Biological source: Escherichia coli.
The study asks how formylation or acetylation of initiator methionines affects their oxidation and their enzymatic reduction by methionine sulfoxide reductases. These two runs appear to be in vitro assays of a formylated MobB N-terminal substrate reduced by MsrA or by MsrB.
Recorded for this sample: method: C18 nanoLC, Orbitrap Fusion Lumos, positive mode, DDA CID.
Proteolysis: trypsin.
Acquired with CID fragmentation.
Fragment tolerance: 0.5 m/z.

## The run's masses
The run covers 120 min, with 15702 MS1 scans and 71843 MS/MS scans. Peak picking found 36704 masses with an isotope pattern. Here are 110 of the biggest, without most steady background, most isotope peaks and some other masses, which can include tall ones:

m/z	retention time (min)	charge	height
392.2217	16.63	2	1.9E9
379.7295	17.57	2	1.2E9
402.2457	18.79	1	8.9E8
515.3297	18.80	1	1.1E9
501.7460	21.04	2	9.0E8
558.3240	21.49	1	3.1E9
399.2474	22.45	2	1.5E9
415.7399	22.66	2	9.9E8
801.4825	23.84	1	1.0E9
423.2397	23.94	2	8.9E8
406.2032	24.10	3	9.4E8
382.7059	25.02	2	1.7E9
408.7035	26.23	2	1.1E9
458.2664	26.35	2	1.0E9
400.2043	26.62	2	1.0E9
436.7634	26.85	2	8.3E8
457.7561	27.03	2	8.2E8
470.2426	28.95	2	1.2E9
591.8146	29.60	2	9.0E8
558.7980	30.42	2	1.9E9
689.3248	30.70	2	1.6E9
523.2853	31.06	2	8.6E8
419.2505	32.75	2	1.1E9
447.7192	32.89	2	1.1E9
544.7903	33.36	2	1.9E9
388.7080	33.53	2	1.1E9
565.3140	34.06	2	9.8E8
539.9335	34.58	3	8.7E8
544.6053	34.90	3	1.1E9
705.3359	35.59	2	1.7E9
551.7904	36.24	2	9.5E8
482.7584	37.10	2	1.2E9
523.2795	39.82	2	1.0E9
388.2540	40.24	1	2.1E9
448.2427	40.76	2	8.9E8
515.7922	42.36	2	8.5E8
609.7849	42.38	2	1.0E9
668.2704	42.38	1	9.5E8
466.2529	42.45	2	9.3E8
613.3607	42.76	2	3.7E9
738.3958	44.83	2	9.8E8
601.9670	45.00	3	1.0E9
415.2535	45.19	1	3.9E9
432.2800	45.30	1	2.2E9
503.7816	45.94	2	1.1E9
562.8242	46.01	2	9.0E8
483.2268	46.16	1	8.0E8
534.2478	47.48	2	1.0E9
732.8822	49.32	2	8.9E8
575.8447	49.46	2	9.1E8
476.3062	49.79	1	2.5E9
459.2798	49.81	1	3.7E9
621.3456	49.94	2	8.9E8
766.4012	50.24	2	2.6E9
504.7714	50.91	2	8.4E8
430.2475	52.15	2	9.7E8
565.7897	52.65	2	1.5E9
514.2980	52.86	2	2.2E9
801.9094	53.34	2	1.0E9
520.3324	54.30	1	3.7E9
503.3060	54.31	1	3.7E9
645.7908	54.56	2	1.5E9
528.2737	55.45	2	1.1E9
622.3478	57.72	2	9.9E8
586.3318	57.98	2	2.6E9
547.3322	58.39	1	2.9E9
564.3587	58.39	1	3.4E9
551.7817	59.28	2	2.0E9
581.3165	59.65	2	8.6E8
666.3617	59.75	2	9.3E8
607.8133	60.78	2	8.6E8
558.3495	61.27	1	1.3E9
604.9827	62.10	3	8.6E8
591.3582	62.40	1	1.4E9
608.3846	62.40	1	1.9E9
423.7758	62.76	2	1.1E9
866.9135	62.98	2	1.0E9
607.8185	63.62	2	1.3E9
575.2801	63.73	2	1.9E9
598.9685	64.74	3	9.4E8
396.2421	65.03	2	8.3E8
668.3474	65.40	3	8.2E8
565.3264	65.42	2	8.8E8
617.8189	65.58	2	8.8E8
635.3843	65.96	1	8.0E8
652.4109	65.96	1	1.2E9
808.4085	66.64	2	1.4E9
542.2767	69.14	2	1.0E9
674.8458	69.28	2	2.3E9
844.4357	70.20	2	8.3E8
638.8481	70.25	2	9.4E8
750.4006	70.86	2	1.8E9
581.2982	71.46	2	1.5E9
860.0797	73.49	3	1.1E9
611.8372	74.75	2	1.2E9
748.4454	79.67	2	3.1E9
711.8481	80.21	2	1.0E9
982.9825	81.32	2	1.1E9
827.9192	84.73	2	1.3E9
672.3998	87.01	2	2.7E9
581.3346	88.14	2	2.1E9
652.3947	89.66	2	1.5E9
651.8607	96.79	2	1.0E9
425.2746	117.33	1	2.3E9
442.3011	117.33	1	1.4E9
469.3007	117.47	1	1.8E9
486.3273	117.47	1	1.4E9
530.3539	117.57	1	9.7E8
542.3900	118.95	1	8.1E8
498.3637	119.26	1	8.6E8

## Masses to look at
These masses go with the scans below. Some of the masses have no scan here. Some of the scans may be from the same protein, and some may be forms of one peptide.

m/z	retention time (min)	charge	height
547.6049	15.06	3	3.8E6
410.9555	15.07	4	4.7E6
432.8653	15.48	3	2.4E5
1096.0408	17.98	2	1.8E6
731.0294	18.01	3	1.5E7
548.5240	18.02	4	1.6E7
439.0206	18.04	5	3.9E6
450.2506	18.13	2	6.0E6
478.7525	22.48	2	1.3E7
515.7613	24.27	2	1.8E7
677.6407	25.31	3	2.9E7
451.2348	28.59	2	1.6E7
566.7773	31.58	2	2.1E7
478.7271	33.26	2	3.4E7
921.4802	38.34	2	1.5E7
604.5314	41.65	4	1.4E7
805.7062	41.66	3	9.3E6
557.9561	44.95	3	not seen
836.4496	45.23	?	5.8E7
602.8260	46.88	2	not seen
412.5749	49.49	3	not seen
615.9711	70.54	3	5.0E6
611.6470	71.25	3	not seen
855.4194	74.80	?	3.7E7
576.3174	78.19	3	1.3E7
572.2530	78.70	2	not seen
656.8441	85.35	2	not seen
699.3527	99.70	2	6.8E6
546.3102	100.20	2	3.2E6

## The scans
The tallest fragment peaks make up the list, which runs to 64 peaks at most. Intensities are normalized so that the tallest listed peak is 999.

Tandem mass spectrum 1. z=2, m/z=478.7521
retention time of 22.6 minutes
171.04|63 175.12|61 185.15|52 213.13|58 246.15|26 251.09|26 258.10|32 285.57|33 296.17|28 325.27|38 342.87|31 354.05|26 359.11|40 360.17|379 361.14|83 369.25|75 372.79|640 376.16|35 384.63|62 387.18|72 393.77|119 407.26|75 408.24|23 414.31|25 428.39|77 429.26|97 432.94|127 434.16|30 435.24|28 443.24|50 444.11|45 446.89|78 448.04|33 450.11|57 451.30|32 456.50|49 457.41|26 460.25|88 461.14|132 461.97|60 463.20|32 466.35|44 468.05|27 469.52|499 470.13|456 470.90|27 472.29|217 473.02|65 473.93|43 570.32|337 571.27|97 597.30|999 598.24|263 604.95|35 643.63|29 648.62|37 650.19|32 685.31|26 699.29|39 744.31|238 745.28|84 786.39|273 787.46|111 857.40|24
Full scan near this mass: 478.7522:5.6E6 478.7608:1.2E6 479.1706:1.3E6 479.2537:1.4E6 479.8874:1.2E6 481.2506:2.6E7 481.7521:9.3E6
What each peak is: y1 at 175.12; y5 at 597.30; y6 at 744.31; y6(2+) at 372.79; y7 at 857.40; b2 at 213.13; b3 at 360.17; b6 at 685.31; y3-17 at 369.25; a2 at 185.15; y7(2+) or a4 at 429.26; precursor-18(2+) at 469.52; b3 M+1 at 361.14; y5 M+1 at 598.24; y6 M+1 at 745.28
Match: VLM[+15.9949]PNNPR
P(correct): 0.99

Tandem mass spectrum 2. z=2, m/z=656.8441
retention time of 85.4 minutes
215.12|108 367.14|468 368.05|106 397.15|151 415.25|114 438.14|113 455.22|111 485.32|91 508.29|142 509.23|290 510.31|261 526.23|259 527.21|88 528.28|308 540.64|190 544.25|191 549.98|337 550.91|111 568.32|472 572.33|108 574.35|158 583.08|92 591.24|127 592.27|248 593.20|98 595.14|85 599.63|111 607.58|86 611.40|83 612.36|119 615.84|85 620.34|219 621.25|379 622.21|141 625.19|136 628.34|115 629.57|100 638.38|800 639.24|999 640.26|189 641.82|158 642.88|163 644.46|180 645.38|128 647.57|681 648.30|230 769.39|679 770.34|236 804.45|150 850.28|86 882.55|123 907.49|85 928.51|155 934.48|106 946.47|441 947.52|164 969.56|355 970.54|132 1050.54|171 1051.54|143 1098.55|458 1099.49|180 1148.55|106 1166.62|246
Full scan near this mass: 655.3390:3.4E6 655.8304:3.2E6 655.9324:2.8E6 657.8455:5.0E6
What each peak is: y3 at 367.14; y4 at 438.14; y5 at 509.23; y7 at 769.39; y8 at 882.55; y9 at 969.56; y9(2+) at 485.32; y10 at 1098.55; y10(2+) at 549.98; b2 at 215.12; b5 at 544.25; b7 at 804.45; b9 at 946.47; b11 at 1166.62; b5-18 at 526.23; b9-18 at 928.51; b11-18 at 1148.55; y6-17 or b6-18 at 639.24; precursor-18(2+) at 647.57; y3 M+1 at 368.05; b5-18 M+1 at 527.21; y7 M+1 at 770.34; b9 M+1 at 947.52; y9 M+1 at 970.54; y10 M+1 at 1099.49
Match: TLESILM[+15.9949]AAGYK
P(correct): 0.99

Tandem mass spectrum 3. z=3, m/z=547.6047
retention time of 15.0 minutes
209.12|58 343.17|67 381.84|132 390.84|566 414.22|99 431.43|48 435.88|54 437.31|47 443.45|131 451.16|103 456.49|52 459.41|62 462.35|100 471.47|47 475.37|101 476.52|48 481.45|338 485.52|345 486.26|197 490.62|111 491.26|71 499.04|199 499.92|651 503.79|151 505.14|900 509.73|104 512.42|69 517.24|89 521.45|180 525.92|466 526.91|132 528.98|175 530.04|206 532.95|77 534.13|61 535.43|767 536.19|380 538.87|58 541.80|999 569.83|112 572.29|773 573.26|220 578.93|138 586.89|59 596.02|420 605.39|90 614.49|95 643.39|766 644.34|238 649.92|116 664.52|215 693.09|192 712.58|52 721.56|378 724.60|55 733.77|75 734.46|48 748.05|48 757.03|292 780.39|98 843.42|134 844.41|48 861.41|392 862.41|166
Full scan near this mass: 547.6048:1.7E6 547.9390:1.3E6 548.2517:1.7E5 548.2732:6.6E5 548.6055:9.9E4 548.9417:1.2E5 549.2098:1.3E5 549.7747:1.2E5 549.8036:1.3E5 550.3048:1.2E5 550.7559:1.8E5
What each peak is: y3 at 343.17; y4 at 414.22; y5 at 485.52; y6 at 572.29; y7 at 643.39; y8 at 780.39; y8(2+) at 390.84; y9(2+) at 459.41; y10(2+) at 509.73; y12(2+) at 596.02; y13(2+) at 664.52; y13(3+) at 443.45; y14(2+) at 693.09; y15(2+) at 721.56; y15(3+) at 481.45; y16(2+) at 757.03; y16(3+) at 505.14; b6 at 451.16; b10 at 861.41; b10(2+) at 431.43; b11(2+) at 499.92; b12(2+) at 535.43; b13(2+) at 578.93; b14(2+) at 614.49; b15(2+) at 649.92; b17(2+) at 733.77; y12-18(2+) at 586.89; b10-18 at 843.42; b13-18(2+) at 569.83; b8-18 or b14-18(2+) at 605.39; precursor-18(3+) at 541.80; y6 M+1 at 573.26; y7 M+1 at 644.34; b10-18 M+1 at 844.41; b10 M+1 at 862.41
Match: GAAGGHTATHHASAAPAR
P(correct): 0.99

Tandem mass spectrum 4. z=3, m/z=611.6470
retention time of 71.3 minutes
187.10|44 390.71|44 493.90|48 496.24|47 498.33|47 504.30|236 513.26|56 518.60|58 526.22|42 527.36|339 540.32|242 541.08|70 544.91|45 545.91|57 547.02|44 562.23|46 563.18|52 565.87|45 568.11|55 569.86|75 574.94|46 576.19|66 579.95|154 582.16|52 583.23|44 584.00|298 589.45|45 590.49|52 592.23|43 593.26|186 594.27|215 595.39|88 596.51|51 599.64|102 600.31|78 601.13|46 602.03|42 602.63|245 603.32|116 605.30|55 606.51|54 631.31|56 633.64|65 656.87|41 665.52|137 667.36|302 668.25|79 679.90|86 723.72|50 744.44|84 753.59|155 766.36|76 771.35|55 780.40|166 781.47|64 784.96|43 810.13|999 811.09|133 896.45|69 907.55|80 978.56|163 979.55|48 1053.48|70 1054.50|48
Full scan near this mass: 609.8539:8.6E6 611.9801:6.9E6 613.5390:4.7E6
What each peak is: y4 at 504.30; y5 at 667.36; y6 at 780.40; y11(2+) at 679.90; y12(2+) at 753.59; y13(2+) at 810.13; y13(3+) at 540.32; b9 at 1053.48; b9(2+) at 527.36; b10(2+) at 584.00; b11(2+) at 665.52; y12-18(2+) at 744.44; a2 at 187.10; y5 M+1 at 668.25; y6 M+1 at 781.47; b9 M+1 at 1054.50
Match: DVLM[+15.9949]EHVNVLYPM[+15.9949]LK
P(correct): 0.99

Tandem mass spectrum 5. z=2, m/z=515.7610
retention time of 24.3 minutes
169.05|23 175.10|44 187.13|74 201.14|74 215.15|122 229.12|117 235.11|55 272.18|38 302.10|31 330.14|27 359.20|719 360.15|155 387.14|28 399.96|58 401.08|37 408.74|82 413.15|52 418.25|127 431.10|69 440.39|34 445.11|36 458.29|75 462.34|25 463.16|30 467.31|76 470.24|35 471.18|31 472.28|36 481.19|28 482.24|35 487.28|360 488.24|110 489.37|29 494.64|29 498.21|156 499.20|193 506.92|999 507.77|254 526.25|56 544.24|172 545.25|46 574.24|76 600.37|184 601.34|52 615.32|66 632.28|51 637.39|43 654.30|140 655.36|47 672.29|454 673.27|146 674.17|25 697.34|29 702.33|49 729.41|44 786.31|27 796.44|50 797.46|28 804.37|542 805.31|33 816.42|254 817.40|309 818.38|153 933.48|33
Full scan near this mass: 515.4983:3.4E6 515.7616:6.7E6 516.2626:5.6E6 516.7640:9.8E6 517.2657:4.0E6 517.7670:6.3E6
What each peak is: y1 at 175.10; y3 at 359.20; y4 at 487.28; y5 at 600.37; y6 at 729.41; y7 at 816.42; y7(2+) at 408.74; b2 at 215.15; b3 at 302.10; b4 at 431.10; b5 at 544.24; b6 at 672.29; y4-17 at 470.24; b4-18 at 413.15; b5-18 at 526.25; b6-18 at 654.30; a2 at 187.13; precursor-18(2+) at 506.92; y3 M+1 at 360.15; y4 M+1 at 488.24; b5 M+1 at 545.25; y5 M+1 at 601.34; b6 M+1 at 673.27
Match: VDSELQPSR
P(correct): 0.99

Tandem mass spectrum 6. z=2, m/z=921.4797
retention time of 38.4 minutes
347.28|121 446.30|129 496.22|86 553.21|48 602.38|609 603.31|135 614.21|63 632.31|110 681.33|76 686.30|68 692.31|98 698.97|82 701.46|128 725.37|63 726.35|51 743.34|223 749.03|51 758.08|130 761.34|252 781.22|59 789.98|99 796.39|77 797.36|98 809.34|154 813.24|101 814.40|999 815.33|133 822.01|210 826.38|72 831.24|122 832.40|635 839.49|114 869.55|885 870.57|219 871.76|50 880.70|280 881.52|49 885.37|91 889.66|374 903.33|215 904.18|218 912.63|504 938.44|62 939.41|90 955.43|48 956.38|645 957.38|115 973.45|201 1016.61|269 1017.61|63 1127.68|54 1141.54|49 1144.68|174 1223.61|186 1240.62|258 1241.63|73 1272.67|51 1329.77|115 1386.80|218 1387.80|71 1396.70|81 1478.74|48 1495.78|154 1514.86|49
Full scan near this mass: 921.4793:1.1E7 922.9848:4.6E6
What each peak is: y3 at 347.28; y4 at 446.30; y6 at 602.38; y7 at 701.46; y9 at 869.55; y10 at 1016.61; y11 at 1144.68; y12 at 1272.67; y13 at 1329.77; y14 at 1386.80; y15 at 1514.86; y15(2+) at 758.08; y16(2+) at 822.01; b8 at 826.38; b9 at 973.45; b11 at 1141.54; b12 at 1240.62; b14 at 1396.70; b15 at 1495.78; y11-17 at 1127.68; y15-18(2+) at 749.03; b5-17 at 496.22; b6-17 at 553.21; b7-17 at 681.33; b8-17 at 809.34; b9-18 at 955.43; b9-17 at 956.38; b12-17 at 1223.61; b15-17 at 1478.74; precursor-18(2+) at 912.63; y6 M+1 at 603.31; y9 M+1 at 870.57; b9-17 M+1 at 957.38; y10 M+1 at 1017.61; b12 M+1 at 1241.63; y14 M+1 at 1387.80
Match: QAQQGGQQM[+15.9949]PAVGVVTVK
P(correct): 0.99

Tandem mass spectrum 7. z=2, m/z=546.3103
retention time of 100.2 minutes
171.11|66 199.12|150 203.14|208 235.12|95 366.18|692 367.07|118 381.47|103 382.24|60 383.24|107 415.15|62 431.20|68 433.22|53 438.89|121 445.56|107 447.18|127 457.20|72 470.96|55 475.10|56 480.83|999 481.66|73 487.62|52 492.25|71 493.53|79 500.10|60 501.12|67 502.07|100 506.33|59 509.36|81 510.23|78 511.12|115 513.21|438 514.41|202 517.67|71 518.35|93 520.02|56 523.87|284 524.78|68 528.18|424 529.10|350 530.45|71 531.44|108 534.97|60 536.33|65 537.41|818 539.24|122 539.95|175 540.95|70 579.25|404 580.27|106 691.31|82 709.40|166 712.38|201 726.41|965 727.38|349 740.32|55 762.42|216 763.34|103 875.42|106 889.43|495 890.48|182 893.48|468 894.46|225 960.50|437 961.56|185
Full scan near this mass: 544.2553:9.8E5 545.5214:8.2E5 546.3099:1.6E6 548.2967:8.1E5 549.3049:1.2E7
What each peak is: y2 at 203.14; y3 at 366.18; y4 at 513.21; y6 at 709.40; y8 at 893.48; b2 at 199.12; b4 at 383.24; b6 at 579.25; b7 at 726.41; b8 at 889.43; b9 at 960.50; y8-18 at 875.42; a2 at 171.11; precursor-18(2+) at 537.41; y3 M+1 at 367.07; y4 M+1 at 514.41; b6 M+1 at 580.27; b7 M+1 at 727.38; b8 M+1 at 890.48; y8 M+1 at 894.46; b9 M+1 at 961.56
Match: VVPSPVFYAL
P(correct): 0.99

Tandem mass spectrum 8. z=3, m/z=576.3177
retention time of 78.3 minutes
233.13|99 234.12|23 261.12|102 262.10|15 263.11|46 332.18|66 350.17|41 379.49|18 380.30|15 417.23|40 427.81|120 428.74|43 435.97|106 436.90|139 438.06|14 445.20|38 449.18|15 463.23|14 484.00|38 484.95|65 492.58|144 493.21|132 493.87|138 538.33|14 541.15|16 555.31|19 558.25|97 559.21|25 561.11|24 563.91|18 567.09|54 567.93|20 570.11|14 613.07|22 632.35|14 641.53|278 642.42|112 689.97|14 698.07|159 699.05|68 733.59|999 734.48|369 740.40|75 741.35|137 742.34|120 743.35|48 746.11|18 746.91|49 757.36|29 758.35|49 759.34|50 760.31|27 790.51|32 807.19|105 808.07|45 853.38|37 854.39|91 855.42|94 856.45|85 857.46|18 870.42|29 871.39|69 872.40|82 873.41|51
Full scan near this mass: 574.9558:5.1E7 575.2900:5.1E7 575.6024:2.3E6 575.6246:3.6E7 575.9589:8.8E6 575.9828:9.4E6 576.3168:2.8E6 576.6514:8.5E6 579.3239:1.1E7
What each peak is: y16(2+) at 807.19; b8 at 758.35; b9 at 871.39; b10(2+) at 492.58; y13-18(2+) at 641.53; b9-18 at 853.38; b15-18(2+) at 733.59; a6 at 558.25
Match: IGPC[+57.0215]SAATIIDTLGIPK
P(correct): 0.40
Lower-ranked matches: VQLNGSGLTVQASPLSR, 0.20
More than one peptide fits the precursor and some of the fragments.

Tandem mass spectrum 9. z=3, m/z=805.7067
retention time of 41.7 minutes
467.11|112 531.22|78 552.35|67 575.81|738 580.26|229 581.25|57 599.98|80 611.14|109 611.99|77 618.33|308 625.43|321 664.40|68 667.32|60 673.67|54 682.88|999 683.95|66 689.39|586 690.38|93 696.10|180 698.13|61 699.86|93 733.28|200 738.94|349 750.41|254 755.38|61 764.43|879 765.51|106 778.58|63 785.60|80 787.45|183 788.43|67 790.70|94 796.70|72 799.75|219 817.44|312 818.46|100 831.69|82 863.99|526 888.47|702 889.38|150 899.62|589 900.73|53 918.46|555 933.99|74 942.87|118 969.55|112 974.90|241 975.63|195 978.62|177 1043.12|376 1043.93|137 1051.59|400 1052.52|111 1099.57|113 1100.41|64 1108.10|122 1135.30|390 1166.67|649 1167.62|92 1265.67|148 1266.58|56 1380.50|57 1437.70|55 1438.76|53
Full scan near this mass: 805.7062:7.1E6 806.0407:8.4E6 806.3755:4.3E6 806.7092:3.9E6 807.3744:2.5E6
What each peak is: y5 at 531.22; y6 at 618.33; y7 at 689.39; y8 at 817.44; y9 at 888.47; y10 at 1051.59; y11 at 1166.67; y12 at 1265.67; y14 at 1437.70; y16(2+) at 831.69; y18(2+) at 918.46; y19(2+) at 974.90; y21(2+) at 1108.10; b4 at 467.11; b5 at 580.26; b6 at 667.32; b11(2+) at 575.81; b12(2+) at 625.43; b13(2+) at 682.88; b14(2+) at 764.43; b16(2+) at 863.99; b17(2+) at 899.62; b17(3+) at 599.98; b18(2+) at 942.87; b19(2+) at 978.62; b20(2+) at 1043.12; b22(2+) at 1135.30; b14-18(2+) at 755.38; b18-18(2+) at 933.99; b19-18(2+) at 969.55; a5 at 552.35; y20(3+) or b20(3+) at 696.10; b5 M+1 at 581.25; y7 M+1 at 690.38; y8 M+1 at 818.46; y9 M+1 at 889.38; y10 M+1 at 1052.52; y11 M+1 at 1167.62; y12 M+1 at 1266.58; y14 M+1 at 1438.76
Match: AEEHISSSHGDVDYAQASAELAK
P(correct): 0.99

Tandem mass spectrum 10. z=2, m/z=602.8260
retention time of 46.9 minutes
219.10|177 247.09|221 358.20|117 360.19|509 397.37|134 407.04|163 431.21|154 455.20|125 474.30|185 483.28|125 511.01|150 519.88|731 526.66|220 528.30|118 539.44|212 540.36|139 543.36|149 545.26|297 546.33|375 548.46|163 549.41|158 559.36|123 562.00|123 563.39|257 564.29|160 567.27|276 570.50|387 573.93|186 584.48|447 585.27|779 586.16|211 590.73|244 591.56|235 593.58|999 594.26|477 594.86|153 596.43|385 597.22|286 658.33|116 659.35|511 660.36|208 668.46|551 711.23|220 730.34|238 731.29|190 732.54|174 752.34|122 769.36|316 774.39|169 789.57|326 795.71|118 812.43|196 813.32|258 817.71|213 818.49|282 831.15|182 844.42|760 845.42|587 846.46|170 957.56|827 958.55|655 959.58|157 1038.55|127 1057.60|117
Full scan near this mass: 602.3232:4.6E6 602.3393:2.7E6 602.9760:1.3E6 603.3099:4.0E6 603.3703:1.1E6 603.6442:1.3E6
What each peak is: y3 at 360.19; y5 at 545.26; y7 at 844.42; y10 at 1057.60; b2 at 219.10; y4 or b5 at 474.30; precursor-18(2+) at 593.58
Match: FAAALWANNVK
P(correct): 0.99

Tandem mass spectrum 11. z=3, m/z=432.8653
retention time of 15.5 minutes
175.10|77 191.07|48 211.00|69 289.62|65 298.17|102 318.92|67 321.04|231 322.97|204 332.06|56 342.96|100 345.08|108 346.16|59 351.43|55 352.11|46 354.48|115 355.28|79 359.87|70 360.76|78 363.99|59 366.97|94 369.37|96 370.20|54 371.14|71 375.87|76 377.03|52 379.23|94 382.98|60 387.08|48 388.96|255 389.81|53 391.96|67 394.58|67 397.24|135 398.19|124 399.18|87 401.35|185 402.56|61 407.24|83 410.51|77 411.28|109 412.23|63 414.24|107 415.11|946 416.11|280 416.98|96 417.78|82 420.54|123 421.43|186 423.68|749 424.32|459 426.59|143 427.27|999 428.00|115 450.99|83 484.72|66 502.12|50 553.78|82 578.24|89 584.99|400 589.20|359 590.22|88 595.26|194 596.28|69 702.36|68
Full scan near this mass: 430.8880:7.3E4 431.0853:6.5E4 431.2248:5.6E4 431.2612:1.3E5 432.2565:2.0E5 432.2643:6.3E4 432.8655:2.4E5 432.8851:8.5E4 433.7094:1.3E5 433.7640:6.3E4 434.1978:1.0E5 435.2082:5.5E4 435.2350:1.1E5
What each peak is: y2 at 191.07; y4 at 415.11; y5 at 502.12; y6 at 589.20; y7 at 702.36; y8(2+) at 420.54; y9(2+) at 484.72; y11(2+) at 584.99; b5 at 595.26; b5(2+) at 298.17; b10(2+) at 553.78; b5-17 at 578.24; precursor-18(3+) at 427.27; y4 M+1 at 416.11; y6 M+1 at 590.22; b5 M+1 at 596.28
Match: KAEEHISSSHGD
P(correct): 0.99

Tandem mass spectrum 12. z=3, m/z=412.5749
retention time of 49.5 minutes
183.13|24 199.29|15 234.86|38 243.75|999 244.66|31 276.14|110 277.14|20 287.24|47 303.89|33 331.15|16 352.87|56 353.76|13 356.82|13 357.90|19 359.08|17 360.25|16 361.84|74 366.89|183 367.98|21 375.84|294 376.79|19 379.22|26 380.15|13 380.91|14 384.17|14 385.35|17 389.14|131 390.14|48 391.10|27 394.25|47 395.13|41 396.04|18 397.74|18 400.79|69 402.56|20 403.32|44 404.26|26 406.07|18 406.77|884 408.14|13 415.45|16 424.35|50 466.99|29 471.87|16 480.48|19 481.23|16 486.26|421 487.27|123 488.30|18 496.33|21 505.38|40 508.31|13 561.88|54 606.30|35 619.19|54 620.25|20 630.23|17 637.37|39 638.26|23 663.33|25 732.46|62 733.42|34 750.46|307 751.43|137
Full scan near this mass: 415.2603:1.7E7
What each peak is: y2 at 276.14; y3 at 389.14; y4 at 486.26; y4(2+) at 243.75; y5(2+) at 287.24; y9(2+) at 505.38; y10(2+) at 561.88; b5 at 606.30; b5(2+) at 303.89; b6 at 663.33; b7 at 750.46; b7(2+) at 375.84; b8(2+) at 424.35; b7-18(2+) at 366.89; precursor-18(3+) at 406.77; y3 M+1 at 390.14; y4 M+1 at 487.27; b7 M+1 at 751.43
Match: IIHLEGSPLTR
P(correct): 0.99

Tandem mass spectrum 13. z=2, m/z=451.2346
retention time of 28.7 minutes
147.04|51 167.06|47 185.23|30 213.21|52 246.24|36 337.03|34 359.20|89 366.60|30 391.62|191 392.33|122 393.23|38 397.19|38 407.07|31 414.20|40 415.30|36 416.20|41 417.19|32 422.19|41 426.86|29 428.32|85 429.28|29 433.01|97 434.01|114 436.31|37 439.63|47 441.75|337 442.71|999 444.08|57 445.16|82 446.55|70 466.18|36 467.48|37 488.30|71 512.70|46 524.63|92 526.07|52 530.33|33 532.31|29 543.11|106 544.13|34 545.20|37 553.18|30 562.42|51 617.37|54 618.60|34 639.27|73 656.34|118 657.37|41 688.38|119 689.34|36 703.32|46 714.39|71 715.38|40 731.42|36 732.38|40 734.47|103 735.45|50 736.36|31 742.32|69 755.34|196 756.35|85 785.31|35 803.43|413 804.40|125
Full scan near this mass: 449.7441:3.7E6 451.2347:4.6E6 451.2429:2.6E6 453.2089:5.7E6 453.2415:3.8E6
What each peak is: y1 at 147.04; y2 at 246.24; y3 at 359.20; b4 at 444.08; b5 at 543.11; b6 at 656.34; b7 at 755.34; b5-17 at 526.07; b6-17 at 639.27; precursor-18(2+) at 441.75; b5 M+1 at 544.13; b6 M+1 at 657.37; b7 M+1 at 756.35
Match: EGQEVIVQ
P(correct): 0.90

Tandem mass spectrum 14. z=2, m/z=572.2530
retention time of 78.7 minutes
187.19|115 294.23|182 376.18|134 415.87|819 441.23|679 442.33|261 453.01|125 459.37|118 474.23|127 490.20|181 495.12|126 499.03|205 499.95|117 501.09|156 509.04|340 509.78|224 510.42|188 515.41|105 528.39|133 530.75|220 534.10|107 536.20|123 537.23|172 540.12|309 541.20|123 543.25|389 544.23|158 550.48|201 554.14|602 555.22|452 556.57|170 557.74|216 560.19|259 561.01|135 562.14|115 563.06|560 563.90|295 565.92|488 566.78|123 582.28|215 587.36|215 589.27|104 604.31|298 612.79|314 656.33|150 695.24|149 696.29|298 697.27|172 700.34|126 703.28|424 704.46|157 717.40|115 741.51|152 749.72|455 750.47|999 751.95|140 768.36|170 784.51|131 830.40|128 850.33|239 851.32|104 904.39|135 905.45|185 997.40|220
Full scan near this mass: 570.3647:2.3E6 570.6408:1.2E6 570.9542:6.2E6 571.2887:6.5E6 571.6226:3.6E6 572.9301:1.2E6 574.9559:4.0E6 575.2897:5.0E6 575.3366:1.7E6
What each peak is: y2 at 294.23; y3 at 441.23; y4 at 604.31; y6 at 830.40; y6(2+) at 415.87; b5 at 540.12; b6 at 703.28; b7 at 850.33; b8 at 997.40; precursor-18(2+) at 563.06; y3 M+1 at 442.33; b5 M+1 at 541.20; b6 M+1 at 704.46; b7 M+1 at 851.32
Match: [-17.0265]-QSDPEYFFK
P(correct): 0.98

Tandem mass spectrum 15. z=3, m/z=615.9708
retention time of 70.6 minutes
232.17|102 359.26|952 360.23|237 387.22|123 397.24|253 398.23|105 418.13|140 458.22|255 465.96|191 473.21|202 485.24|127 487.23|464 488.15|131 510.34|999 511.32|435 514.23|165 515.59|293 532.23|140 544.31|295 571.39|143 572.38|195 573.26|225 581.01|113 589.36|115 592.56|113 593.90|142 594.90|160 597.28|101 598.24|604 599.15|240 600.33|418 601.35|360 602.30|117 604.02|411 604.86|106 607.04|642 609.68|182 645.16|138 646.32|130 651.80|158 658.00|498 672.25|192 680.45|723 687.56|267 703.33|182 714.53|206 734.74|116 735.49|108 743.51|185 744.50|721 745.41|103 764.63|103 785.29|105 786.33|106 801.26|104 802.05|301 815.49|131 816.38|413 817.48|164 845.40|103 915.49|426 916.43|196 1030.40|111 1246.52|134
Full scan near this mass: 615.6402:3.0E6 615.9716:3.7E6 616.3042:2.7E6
Relative to scan 5, the neutral mass is about 815.38 Da heavier. The peaks in common include scan 5's y3, y4 and y5. Moved by the same mass: that scan's b4 to 1246.52 (b12 here).
What each peak is: y3 at 359.26; y4 at 487.23; y5 at 600.33; y10(2+) at 572.38; y14(2+) at 802.05; b7 at 703.33; b9 at 915.49; b9(2+) at 458.22; b12 at 1246.52; b13(2+) at 680.45; b14(2+) at 744.50; b14-18(2+) at 735.49; b10(2+) or y9(2+) at 515.59; y7 or b8 at 816.38; b10 or y9 at 1030.40; y3 M+1 at 360.23; y4 M+1 at 488.15; b9 M+1 at 916.43
Match: GADLM[+15.9949]QALVDSELQPSR
P(correct): 0.99

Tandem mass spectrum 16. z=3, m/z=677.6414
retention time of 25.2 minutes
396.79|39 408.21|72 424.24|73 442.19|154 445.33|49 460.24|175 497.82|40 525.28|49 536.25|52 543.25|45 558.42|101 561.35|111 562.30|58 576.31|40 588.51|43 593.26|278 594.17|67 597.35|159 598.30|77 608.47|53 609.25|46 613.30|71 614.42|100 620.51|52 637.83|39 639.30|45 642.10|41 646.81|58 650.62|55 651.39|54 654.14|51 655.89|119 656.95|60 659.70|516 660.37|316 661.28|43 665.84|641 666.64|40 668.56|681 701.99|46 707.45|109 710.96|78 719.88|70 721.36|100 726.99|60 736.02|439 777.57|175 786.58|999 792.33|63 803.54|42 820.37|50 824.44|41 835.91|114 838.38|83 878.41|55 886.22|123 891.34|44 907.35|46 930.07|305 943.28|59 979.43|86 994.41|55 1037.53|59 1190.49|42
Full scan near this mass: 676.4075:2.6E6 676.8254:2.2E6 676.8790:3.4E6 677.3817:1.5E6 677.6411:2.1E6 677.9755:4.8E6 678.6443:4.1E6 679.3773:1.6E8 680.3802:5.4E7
What each peak is: y12(2+) at 655.89; y13(2+) at 719.88; y16(2+) at 886.22; b3 at 408.21; b5 at 593.26; b6 at 721.36; b5 M+1 at 594.17
Match: [+42.0106]-MSFNAKDM[+15.9949]TQGGQIASMR
P(correct): 0.50
Lower-ranked matches: [+42.0106]-MSFNAKDMTQGGQIASM[+15.9949]R, 0.40
The doubt is over which residue is modified.

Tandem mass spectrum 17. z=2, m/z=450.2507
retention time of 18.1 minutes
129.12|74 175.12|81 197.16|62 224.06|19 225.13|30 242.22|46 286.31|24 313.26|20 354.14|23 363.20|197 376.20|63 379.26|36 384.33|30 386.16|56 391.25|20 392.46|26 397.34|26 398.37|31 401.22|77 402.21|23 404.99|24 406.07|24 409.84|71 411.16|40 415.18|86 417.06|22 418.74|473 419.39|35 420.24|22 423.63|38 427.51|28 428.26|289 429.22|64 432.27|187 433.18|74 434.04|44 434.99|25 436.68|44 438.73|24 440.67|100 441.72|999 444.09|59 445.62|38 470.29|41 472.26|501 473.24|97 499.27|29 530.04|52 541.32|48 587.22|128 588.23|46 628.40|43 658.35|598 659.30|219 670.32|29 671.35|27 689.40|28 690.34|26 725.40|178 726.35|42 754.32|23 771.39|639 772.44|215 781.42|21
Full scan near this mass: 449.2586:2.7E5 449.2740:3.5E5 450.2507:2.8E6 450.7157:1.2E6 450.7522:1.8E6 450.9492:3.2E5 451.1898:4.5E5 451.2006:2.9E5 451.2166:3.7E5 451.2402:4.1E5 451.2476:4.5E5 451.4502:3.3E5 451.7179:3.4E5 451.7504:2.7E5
What each peak is: y1 at 175.12; y3 at 401.22; y4 at 472.26; y5 at 587.22; y6 at 658.35; y7 at 771.39; b2 at 242.22; b3 at 313.26; b4 at 428.26; b5 at 499.27; b7 at 725.40; b7(2+) at 363.20; b2-17 at 225.13; b4-17 at 411.16; precursor-18(2+) at 441.72; y3 M+1 at 402.21; b4 M+1 at 429.22; y4 M+1 at 473.24; y5 M+1 at 588.23; y6 M+1 at 659.30; b7 M+1 at 726.35; y7 M+1 at 772.44
Match: KLADAPER
P(correct): 0.99

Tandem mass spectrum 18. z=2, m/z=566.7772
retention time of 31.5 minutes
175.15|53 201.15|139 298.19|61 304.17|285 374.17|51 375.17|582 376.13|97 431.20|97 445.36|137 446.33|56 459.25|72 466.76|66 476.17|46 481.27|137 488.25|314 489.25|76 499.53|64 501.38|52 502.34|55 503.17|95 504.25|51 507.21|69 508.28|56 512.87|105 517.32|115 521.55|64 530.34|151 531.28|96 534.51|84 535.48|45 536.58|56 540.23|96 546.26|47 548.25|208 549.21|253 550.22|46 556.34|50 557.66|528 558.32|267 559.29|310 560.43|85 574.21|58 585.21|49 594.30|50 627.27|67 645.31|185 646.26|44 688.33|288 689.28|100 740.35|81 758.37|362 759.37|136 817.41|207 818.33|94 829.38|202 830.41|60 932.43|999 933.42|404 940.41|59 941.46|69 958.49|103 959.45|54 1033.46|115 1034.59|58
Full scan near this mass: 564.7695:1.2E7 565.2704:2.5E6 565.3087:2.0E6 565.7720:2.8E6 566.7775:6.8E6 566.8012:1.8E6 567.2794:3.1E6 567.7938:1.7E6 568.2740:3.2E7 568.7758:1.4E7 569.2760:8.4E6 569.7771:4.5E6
What each peak is: y1 at 175.15; y2 at 304.17; y3 at 375.17; y4 at 488.25; y5 at 559.29; y6 at 688.33; y7 at 817.41; y8 at 932.43; y8(2+) at 466.76; y9 at 1033.46; y9(2+) at 517.32; b2 at 201.15; b5 at 574.21; b6 at 645.31; b7 at 758.37; b8 at 829.38; b9 at 958.49; b3-18 at 298.19; b5-18 at 556.34; b6-18 at 627.27; b7-18 at 740.35; b9-18 at 940.41; a5 at 546.26; precursor-18(2+) at 557.66; y3 M+1 at 376.13; y4 M+1 at 489.25; y5 M+1 at 560.43; b6 M+1 at 646.26; y6 M+1 at 689.28; b7 M+1 at 759.37; y7 M+1 at 818.33; b8 M+1 at 830.41; y8 M+1 at 933.42; b9 M+1 at 959.45; y9 M+1 at 1034.59
Match: VTDEEALAER
P(correct): 0.99

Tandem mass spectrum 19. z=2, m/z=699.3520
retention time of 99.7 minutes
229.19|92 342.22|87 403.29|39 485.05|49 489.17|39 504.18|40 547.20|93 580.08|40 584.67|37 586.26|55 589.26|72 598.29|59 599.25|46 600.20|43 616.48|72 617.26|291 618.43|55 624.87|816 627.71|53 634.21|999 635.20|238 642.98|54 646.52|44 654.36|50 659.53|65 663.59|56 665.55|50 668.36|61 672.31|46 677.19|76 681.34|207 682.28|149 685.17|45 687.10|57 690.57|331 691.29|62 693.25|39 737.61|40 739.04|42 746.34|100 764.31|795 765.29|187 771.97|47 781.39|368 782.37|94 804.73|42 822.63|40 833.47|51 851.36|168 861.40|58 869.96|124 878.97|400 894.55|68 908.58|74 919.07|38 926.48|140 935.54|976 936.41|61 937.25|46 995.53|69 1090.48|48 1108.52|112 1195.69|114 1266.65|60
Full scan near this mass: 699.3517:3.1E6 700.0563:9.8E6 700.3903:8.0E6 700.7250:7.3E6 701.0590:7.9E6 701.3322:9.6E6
What each peak is: y4 at 403.29; y6 at 547.20; y7 at 634.21; y8 at 781.39; y9 at 894.55; b4 at 504.18; b5 at 617.26; b6 at 764.31; b7 at 851.36; b9 at 995.53; b10 at 1108.52; b11 at 1195.69; b6-18 at 746.34; b7-18 at 833.47; b10-18 at 1090.48; a5 at 589.26; precursor-18(2+) at 690.57; b5 M+1 at 618.43; y7 M+1 at 635.20; b6 M+1 at 765.29; y8 M+1 at 782.37
Match: ITEC[+57.0215]LFSGSLSAL
P(correct): 0.99

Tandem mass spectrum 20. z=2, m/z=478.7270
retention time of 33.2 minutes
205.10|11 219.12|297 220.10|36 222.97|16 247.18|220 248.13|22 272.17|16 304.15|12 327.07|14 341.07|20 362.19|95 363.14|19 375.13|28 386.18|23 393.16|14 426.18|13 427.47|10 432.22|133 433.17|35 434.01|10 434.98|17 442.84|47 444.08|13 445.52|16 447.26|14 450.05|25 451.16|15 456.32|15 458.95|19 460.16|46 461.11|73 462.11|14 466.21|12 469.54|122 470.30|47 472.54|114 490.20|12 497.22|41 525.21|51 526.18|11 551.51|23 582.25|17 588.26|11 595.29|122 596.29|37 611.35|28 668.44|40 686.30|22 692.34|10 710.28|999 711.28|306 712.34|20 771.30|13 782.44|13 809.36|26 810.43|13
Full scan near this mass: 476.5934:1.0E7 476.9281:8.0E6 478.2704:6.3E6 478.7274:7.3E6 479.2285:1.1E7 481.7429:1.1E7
What each peak is: y3 at 375.13; y4 at 432.22; y5 at 595.29; y6 at 710.28; y7 at 809.36; b2 at 247.18; b3 at 362.19; b4 at 525.21; a2 at 219.12; a4 at 497.22; precursor-18(2+) at 469.54; b3 M+1 at 363.14; y4 M+1 at 433.17; b4 M+1 at 526.18; y5 M+1 at 596.29; y6 M+1 at 711.28; y7 M+1 at 810.43
Match: FVDYGAER
P(correct): 0.99

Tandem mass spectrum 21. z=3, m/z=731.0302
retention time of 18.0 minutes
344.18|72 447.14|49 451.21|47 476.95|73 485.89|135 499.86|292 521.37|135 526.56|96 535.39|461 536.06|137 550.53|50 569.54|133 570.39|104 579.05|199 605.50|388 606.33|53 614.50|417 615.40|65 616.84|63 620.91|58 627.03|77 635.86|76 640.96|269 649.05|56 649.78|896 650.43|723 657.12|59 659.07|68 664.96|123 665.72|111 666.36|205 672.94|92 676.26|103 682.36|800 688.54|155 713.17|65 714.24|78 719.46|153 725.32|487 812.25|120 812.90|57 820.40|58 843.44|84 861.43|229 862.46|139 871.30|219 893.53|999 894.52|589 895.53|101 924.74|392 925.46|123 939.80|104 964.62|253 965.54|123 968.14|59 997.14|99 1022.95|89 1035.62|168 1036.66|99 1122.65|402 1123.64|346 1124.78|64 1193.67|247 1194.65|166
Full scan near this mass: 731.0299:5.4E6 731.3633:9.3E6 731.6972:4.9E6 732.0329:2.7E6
Relative to scan 3, this peptide measures about 550.28 Da heavier. Recurring here: scan 3's b6, b10, b11(2+), b12(2+), b13(2+), b14(2+) and b15(2+). Shifted by that mass: scan 3's y3 to 893.53 (y8 here), y4 to 964.62 (y9 here), y5 to 1035.62 (y10 here), y6 to 1122.65 (y11 here), y7 to 1193.67 (y12 here).
What each peak is: y3 at 344.18; y8 at 893.53; y9 at 964.62; y10 at 1035.62; y11 at 1122.65; y12 at 1193.67; y16(2+) at 820.40; y17(2+) at 871.30; y18(2+) at 939.80; y19(2+) at 968.14; y20(3+) at 664.96; y21(3+) at 688.54; b6 at 451.21; b10 at 861.43; b11(2+) at 499.86; b12(2+) at 535.39; b13(2+) at 579.05; b14(2+) at 614.50; b15(2+) at 649.78; b20(2+) at 924.74; b22(3+) at 682.36; b10-18 at 843.44; b14-18(2+) at 605.50; b15-18(2+) at 640.96; b22(2+) or y21-18(2+) at 1022.95; b10 M+1 at 862.46; y8 M+1 at 894.52; y9 M+1 at 965.54; y10 M+1 at 1036.66; y11 M+1 at 1123.64; y12 M+1 at 1194.65
Match: GAAGGHTATHHASAAPARPQPVE
P(correct): 0.99

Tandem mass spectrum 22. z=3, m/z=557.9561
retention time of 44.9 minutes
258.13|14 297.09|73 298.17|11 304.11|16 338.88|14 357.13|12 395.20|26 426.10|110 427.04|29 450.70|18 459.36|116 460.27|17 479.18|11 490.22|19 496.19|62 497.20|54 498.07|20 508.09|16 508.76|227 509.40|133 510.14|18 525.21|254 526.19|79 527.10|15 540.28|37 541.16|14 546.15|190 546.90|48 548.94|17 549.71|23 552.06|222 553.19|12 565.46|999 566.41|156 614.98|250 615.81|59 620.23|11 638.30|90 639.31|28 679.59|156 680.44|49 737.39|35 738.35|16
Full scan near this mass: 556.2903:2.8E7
What each peak is: y6(2+) at 395.20; y7(2+) at 459.36; y8(2+) at 508.76; y9(2+) at 565.46; y10(2+) at 614.98; y11(2+) at 679.59; y12(3+) at 496.19; b3-18 at 297.09; b4-18 at 426.10; b5-18 at 525.21; b6-18 at 638.30; b7-18 at 737.39; precursor-18(3+) at 552.06; b4-18 M+1 at 427.04; b7-18 M+1 at 738.35
Match: EGQEVIVQIDKEER
P(correct): 0.99

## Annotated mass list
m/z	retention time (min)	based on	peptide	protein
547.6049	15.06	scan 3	GAAGGHTATHHASAAPAR	rne
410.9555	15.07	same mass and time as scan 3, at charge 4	GAAGGHTATHHASAAPAR	rne
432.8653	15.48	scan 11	KAEEHISSSHGD	atpC
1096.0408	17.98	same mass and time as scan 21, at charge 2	GAAGGHTATHHASAAPARPQPVE	rne
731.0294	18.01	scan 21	GAAGGHTATHHASAAPARPQPVE	rne
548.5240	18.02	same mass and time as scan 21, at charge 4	GAAGGHTATHHASAAPARPQPVE	rne
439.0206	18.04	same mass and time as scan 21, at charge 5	GAAGGHTATHHASAAPARPQPVE	rne
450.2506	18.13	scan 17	KLADAPER	cpdA
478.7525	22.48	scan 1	VLM[+15.9949]PNNPR	rne
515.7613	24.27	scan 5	VDSELQPSR	tyrS
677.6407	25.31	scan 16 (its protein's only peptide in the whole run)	[+42.0106]-MSFNAKDM[+15.9949]TQGGQIASMR (site uncertain)	traD (rests on one peptide)
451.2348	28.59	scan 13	EGQEVIVQ	rne
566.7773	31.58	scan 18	VTDEEALAER	tyrS
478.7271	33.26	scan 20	FVDYGAER	rne
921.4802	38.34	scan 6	QAQQGGQQM[+15.9949]PAVGVVTVK	acrA
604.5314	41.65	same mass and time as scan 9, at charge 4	AEEHISSSHGDVDYAQASAELAK	atpC
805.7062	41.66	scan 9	AEEHISSSHGDVDYAQASAELAK	atpC
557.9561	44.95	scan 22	EGQEVIVQIDKEER	rne
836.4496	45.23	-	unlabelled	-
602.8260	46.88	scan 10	FAAALWANNVK	yedE
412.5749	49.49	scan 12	IIHLEGSPLTR	yedE
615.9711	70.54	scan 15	GADLM[+15.9949]QALVDSELQPSR	tyrS
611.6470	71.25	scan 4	DVLM[+15.9949]EHVNVLYPM[+15.9949]LK	plsB
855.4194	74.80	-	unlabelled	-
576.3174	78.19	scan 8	IGPC[+57.0215]SAATIIDTLGIPK (only a guess)	-
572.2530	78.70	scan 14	[-17.0265]-QSDPEYFFK	tyrS
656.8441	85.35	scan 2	TLESILM[+15.9949]AAGYK	folC
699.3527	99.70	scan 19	ITEC[+57.0215]LFSGSLSAL	tyrS
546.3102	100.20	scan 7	VVPSPVFYAL	fliL

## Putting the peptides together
- Scans 1, 3, 13, 20, 21 and 22: 6 peptides of Ribonuclease E (rne, P21513). These scans cover residues 57-64, 96-109, 128-135 and 1039-1061 of its 1061 residues.
- Scans 5, 14, 15, 18 and 19: 5 peptides of Tyrosine--tRNA ligase (tyrS, P0AGK0). These scans cover residues 19-28, 323-335, 356-372 and 391-399 of its 424 residues.
- Scans 9 and 11: 2 peptides of ATP synthase epsilon chain (atpC, P58646). These scans cover residues 101-124 of its 139 residues.
- Scans 10 and 12: 2 peptides of Probable transporter YedE (yedE, P31064). These scans cover residues 68-78 and 92-102 of its 401 residues.